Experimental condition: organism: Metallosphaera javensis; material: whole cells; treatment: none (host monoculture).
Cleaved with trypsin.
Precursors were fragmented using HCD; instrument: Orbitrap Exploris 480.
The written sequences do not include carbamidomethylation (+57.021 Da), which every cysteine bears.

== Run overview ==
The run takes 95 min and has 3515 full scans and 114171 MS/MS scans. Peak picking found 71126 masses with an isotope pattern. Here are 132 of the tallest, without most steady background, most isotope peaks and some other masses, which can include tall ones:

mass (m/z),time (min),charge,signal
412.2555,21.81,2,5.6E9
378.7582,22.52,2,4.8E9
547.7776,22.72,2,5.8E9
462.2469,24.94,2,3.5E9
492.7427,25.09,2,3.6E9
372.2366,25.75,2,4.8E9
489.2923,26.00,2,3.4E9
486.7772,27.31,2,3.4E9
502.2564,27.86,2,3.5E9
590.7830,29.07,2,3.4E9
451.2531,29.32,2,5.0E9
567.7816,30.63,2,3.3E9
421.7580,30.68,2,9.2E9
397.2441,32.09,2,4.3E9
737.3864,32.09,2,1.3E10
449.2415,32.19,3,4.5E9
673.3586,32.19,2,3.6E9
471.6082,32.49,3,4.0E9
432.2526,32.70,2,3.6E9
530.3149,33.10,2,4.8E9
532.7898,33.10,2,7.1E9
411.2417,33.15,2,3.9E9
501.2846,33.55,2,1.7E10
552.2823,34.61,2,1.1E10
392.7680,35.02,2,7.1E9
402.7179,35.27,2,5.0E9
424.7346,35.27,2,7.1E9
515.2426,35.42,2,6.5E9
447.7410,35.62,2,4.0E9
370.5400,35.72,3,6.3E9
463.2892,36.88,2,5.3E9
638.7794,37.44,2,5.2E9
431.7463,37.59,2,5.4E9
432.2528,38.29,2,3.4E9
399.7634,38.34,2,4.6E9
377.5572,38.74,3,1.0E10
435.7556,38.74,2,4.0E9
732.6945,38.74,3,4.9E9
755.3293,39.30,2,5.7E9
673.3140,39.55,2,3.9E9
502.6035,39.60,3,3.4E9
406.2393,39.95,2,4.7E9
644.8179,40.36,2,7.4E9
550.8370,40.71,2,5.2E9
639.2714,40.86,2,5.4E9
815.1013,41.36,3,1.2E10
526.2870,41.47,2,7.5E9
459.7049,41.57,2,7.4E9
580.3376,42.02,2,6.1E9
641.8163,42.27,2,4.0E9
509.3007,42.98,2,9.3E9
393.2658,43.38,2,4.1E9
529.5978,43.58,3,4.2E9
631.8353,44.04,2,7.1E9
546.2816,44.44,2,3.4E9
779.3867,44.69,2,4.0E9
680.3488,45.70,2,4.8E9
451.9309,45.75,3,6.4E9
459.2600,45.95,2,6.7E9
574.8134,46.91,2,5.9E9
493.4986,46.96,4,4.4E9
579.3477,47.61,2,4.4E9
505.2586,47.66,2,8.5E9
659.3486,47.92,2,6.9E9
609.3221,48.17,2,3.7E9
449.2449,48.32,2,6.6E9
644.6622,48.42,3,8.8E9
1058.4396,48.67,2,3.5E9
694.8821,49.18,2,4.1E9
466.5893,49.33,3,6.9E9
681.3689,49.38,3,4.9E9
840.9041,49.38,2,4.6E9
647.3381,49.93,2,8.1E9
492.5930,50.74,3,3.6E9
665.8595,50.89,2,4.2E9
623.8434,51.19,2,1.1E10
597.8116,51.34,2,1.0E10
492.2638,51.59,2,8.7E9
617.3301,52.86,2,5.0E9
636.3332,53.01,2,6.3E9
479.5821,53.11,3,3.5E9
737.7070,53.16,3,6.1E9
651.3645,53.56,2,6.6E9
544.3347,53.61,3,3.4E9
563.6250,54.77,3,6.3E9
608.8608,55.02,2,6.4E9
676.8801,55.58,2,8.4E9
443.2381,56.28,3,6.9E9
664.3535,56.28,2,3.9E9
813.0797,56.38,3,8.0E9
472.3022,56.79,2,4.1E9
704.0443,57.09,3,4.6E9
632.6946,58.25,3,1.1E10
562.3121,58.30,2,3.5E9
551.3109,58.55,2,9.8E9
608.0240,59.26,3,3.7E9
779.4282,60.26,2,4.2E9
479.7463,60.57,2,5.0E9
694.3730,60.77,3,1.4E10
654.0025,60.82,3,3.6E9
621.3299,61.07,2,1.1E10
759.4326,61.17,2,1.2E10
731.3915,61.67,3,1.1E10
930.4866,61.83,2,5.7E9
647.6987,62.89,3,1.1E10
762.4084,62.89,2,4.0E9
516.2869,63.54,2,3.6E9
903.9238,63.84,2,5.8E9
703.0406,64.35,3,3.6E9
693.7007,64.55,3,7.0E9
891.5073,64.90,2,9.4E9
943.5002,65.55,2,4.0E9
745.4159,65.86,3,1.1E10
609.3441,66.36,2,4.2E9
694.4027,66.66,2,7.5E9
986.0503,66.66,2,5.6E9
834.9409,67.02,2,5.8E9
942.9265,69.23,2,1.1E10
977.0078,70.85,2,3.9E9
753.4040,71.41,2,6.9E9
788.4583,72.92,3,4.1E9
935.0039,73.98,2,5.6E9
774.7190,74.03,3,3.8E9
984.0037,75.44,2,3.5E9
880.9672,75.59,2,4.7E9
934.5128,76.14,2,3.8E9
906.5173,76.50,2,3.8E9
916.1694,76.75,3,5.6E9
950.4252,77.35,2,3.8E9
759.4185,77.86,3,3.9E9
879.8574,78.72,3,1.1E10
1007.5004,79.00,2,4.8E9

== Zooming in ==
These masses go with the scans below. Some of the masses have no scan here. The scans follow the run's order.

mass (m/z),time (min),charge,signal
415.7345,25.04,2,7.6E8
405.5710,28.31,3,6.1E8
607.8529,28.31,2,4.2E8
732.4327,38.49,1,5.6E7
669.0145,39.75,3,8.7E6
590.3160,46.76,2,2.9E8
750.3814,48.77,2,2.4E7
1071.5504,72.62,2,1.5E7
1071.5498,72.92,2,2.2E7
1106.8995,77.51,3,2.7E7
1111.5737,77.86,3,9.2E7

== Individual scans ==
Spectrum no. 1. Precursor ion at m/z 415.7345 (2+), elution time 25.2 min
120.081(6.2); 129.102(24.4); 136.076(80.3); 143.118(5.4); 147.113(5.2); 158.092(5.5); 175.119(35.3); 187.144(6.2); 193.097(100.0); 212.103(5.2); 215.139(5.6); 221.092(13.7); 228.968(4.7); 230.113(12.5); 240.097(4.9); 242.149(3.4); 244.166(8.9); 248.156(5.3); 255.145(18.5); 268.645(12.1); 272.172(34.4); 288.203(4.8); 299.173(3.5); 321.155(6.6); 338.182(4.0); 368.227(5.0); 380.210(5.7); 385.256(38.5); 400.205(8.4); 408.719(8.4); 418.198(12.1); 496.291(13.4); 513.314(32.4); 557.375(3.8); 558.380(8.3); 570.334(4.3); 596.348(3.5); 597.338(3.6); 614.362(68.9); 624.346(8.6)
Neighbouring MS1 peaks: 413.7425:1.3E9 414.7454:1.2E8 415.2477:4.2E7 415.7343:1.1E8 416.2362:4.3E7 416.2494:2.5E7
Peak assignments: none made
Proposed peptide: unknown

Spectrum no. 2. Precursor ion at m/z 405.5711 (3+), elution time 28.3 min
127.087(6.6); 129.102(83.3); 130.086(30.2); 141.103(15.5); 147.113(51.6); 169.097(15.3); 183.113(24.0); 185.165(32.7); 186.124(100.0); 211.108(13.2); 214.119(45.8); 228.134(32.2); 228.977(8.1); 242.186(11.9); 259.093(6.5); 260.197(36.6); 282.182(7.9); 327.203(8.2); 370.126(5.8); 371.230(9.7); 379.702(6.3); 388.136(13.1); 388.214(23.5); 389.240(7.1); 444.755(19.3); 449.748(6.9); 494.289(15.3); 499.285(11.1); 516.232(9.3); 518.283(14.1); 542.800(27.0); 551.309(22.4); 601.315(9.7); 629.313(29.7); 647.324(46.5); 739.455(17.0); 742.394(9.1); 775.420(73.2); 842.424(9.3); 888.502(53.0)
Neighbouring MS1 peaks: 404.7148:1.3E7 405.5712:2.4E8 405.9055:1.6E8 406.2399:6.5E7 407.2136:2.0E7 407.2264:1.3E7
Peak assignments: none made
Proposed peptide: unknown

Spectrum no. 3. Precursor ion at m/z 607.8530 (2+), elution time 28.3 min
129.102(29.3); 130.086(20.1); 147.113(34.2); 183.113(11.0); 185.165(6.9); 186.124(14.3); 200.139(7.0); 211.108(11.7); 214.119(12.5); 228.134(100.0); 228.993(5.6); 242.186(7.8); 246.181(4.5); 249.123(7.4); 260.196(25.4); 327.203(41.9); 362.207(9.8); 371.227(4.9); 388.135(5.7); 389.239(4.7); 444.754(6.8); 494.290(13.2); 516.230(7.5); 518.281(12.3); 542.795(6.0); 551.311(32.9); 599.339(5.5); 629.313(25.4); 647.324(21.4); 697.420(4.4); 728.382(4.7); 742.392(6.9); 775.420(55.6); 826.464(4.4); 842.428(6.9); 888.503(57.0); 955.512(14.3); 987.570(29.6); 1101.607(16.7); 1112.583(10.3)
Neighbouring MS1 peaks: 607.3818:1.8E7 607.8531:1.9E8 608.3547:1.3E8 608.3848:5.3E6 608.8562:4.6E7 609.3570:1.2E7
Peak assignments: 129.102: y1-18 | 130.086: y1-17 | 147.113: y1 | 186.124: int. NV-28 | 200.139: a2 | 211.108: b2-17 | 214.119: int. NV | 228.134: b2 | 242.186: y2-18 | 260.196: y2 | 327.203: b3 | 371.227: y3-18 | 388.135: int. EEE | 389.239: y3 | 444.754: y7(2+) | 494.290: y8(2+) | 518.281: y4 | 542.795: y9-17(2+) | 551.311: y9(2+) | 599.339: prec-17(2+) | 629.313: y5-18 | 647.324: y5 | 697.420: b6 | 826.464: b7 | 888.503: y7 | 955.512: b8 | 987.570: y8 | 1101.607: y9
Proposed peptide: INVVK[Methyl]EEEIK, probability 0.30

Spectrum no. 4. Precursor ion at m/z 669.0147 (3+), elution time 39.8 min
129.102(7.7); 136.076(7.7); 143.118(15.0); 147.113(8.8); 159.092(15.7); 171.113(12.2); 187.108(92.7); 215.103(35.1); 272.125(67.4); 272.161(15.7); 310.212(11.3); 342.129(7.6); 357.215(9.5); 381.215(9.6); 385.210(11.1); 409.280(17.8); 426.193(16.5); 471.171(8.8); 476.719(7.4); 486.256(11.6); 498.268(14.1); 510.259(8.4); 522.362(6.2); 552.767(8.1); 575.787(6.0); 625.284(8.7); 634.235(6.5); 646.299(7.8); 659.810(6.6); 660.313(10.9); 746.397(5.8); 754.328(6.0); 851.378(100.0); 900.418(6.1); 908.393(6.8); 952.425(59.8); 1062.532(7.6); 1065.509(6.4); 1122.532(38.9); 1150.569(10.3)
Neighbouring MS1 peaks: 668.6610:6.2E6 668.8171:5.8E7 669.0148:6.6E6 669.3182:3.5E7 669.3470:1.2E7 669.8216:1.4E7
Peak assignments: 498.268: y4
Proposed peptide: TQICHQVSVNVQLPPER, probability 0.60

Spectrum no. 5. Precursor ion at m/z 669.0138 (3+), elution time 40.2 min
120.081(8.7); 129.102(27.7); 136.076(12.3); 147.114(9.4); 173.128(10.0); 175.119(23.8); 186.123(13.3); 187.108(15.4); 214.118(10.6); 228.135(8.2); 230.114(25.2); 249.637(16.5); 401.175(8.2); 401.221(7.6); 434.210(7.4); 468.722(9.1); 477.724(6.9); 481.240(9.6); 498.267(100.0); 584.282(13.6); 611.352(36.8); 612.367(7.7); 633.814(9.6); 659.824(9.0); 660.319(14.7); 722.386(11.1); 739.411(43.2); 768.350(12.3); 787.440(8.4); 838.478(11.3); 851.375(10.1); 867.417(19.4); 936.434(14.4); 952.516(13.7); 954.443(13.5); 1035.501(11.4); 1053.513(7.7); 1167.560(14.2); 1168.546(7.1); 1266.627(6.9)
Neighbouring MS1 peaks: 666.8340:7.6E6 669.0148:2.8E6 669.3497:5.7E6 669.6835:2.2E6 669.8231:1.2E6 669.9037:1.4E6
Peak assignments: 175.119: y1 | 186.123: int. VN-28 | 187.108: int. VS | 214.118: int. VN | 228.135: int. QV | 230.114: b2 | 249.637: y4(2+) | 434.210: b7(2+) | 468.722: b8-18(2+) | 477.724: b8(2+) | 481.240: y4-17 | 498.267: y4 | 584.282: b10(2+) | 611.352: y5 | 633.814: b11(2+) | 722.386: y6-17 | 739.411: y6 | 768.350: b6 | 838.478: y7 | 867.417: b7 | 936.434: b8-18 | 952.516: y8 | 954.443: b8 | 1035.501: b9-18 | 1053.513: b9 | 1167.560: b10 | 1266.627: b11
Proposed peptide: TQICHQVSVNVQLPPER, probability 0.99

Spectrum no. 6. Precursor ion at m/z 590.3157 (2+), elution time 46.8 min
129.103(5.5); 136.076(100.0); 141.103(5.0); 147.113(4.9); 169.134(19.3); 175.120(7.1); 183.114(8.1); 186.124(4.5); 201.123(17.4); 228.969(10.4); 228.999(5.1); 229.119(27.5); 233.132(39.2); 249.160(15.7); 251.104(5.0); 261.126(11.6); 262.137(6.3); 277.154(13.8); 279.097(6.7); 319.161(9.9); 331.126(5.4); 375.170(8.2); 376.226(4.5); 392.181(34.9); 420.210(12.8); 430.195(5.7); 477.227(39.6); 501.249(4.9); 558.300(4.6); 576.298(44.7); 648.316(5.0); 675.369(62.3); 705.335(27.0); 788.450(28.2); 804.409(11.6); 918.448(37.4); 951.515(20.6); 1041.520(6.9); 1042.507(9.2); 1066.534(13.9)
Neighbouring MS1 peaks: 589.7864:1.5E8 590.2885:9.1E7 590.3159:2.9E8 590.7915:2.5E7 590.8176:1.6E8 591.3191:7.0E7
Peak assignments: 129.103: y1-18 | 136.076: immonium Y | 147.113: y1 | 201.123: a2 | 229.119: b2 | 249.160: int. YL-28 | 251.104: int. DY-28 | 262.137: y2 | 277.154: int. YL | 279.097: int. DY | 319.161: y3 | 331.126: int. GTGD | 376.226: int. YLV | 392.181: b3 | 420.210: y4 | 477.227: y5 | 576.298: y6 | 675.369: y7 | 788.450: y8 | 951.515: y9 | 1066.534: y10
Proposed peptide: LDYLVVGTGDK, probability 0.99

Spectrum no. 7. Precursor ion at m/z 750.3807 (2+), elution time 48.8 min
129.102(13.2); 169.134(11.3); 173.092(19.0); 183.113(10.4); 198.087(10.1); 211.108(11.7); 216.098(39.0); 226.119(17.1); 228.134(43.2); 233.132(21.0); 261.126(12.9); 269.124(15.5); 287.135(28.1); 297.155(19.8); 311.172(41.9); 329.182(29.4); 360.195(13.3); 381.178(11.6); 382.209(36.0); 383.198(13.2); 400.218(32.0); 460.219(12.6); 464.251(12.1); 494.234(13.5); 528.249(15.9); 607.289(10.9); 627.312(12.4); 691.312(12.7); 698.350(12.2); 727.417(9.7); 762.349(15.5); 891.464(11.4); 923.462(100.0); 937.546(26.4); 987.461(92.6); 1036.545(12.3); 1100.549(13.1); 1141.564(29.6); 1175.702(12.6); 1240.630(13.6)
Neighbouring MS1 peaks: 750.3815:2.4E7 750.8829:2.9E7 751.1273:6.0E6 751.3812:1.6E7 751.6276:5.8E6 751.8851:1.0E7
Peak assignments: 129.102: y1-18 | 173.092: int. TA | 198.087: int. NT-18 | 211.108: b2-17 | 216.098: int. NT | 226.119: int. PQ | 228.134: b2 | 269.124: int. NTA-18 | 287.135: int. NTA | 297.155: int. PQA | 311.172: b3-18 | 329.182: b3 | 381.178: y3 | 382.209: b4-18 | 400.218: b4 | 460.219: int. PQAY | 464.251: y4-64 | 494.234: y8(2+) | 528.249: y4 | 607.289: int. PQAYF | 627.312: y5-64 | 691.312: y5 | 698.350: y6-64 | 762.349: y6 | 923.462: y8-64 | 987.461: y8 | 1036.545: y9-64 | 1100.549: y9
Proposed peptide: INTALPQAYFSM[Oxidation]K, probability 0.99

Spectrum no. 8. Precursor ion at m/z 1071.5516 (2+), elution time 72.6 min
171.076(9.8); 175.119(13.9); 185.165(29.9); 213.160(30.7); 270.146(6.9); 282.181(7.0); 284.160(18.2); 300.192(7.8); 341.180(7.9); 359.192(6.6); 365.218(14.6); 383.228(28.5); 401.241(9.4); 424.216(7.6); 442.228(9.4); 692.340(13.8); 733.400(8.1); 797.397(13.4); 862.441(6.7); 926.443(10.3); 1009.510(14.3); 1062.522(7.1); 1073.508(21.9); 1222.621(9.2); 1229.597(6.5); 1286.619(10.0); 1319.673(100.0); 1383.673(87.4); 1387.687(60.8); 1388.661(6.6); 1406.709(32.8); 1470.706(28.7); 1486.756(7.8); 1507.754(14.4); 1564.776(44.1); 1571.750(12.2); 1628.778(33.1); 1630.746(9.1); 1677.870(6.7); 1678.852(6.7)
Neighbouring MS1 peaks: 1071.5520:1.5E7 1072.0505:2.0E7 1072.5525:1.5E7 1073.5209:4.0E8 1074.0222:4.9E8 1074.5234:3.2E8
Peak assignments: 175.119: y1 | 185.165: a2 | 213.160: b2 | 282.181: b3-18 | 300.192: b3 | 359.192: int. STLG | 383.228: b4-18 | 401.241: b4 | 692.340: y12(2+) | 733.400: y6-64 | 797.397: y6 | 862.441: y7-64 | 926.443: y7 | 1009.510: y8-64 | 1073.508: y8 | 1222.621: y11-64 | 1229.597: y10 | 1286.619: y11 | 1319.673: y12-64 | 1383.673: y12 | 1406.709: y13-64 | 1470.706: y13 | 1507.754: y14-64 | 1564.776: y15-64 | 1571.750: y14 | 1628.778: y15 | 1677.870: y16-64
Proposed peptide: LVSTLGTSPGGVFETFM[Oxidation]NLR, probability 0.99

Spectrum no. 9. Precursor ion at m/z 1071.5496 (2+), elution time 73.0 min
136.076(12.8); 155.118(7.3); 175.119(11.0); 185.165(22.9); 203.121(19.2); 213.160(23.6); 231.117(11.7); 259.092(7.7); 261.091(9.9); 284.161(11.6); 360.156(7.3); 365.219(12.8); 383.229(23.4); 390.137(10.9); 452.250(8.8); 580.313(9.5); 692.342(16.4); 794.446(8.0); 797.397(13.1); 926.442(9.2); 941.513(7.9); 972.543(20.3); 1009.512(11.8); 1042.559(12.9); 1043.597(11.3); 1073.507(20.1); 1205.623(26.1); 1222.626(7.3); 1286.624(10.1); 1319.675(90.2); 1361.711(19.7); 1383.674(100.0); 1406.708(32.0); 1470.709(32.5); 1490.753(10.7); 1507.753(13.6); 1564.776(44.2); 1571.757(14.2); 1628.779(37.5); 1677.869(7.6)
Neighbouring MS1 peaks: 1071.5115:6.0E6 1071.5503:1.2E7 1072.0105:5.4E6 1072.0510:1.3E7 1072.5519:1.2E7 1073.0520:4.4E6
The same precursor as scan 8 and at about the same time. Recurring here: that scan's y7, y8, y11, y12, y12(2+), y13, y14 and y15.
Peak assignments: 175.119: y1 | 185.165: a2 | 213.160: b2 | 383.229: b4-18 | 692.342: y12(2+) | 797.397: y6 | 926.442: y7 | 1009.512: y8-64 | 1073.507: y8 | 1222.626: y11-64 | 1286.624: y11 | 1319.675: y12-64 | 1383.674: y12 | 1406.708: y13-64 | 1470.709: y13 | 1507.753: y14-64 | 1564.776: y15-64 | 1571.757: y14 | 1628.779: y15 | 1677.869: y16-64
Proposed peptide: LVSTLGTSPGGVFETFM[Oxidation]NLR, probability 0.99
Likely also present: VMEEYEGVYTFTIQSAFK [z=2] - 231.117: b2 | 365.219: y3 | 452.250: y4 | 580.313: y5 | 794.446: y7 | 941.513: y8 | 1042.559: y9 | 1205.623: y10 | 1361.711: y12 | 1490.753: y13

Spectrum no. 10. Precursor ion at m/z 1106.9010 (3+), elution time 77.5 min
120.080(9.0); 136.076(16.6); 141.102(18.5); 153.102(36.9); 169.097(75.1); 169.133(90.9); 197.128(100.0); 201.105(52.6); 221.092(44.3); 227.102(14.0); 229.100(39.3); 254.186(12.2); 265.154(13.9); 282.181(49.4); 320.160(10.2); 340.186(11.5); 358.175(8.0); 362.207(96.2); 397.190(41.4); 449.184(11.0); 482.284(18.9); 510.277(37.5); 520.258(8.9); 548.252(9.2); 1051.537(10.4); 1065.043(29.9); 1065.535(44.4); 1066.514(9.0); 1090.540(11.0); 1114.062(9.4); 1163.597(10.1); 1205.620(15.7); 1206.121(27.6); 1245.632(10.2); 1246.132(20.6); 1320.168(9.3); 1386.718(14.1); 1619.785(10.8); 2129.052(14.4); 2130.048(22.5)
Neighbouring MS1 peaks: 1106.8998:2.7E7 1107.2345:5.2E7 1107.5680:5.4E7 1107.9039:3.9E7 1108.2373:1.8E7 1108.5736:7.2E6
Peak assignments: 120.080: immonium F | 136.076: immonium Y | 221.092: b2 | 265.154: y2 | 320.160: b3 | 362.207: y3 | 520.258: a5 | 548.252: b5 | 1245.632: y22(2+) | 1246.132: y22(2+)+i
Proposed peptide: YGVPMPAIPELGITGEEIKDLKEDDFVPVF, probability 0.60

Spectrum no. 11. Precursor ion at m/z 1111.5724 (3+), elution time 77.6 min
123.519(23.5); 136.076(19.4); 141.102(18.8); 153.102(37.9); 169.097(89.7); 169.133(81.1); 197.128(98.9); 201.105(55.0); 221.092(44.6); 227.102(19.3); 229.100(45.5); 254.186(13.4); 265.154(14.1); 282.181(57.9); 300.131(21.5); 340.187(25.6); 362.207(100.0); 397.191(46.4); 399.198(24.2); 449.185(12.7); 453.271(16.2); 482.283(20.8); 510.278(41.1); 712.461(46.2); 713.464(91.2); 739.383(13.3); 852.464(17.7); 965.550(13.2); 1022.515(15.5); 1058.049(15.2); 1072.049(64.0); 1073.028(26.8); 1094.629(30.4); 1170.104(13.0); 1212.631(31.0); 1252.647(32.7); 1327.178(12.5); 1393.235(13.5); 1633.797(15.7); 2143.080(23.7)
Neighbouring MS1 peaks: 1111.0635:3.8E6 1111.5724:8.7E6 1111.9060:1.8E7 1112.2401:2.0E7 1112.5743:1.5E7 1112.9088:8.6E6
Peak assignments: none made
Proposed peptide: unidentified

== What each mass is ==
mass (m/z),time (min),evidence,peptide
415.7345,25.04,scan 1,not assigned
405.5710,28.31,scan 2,not assigned
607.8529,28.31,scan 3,INVVK[Methyl]EEEIK (only a guess)
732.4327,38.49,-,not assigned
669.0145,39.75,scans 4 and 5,TQICHQVSVNVQLPPER
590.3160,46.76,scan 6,LDYLVVGTGDK
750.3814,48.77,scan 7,INTALPQAYFSM[Oxidation]K
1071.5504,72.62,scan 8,LVSTLGTSPGGVFETFM[Oxidation]NLR
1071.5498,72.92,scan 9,LVSTLGTSPGGVFETFM[Oxidation]NLR
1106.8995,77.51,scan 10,YGVPMPAIPELGITGEEIKDLKEDDFVPVF (uncertain)
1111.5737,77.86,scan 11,not assigned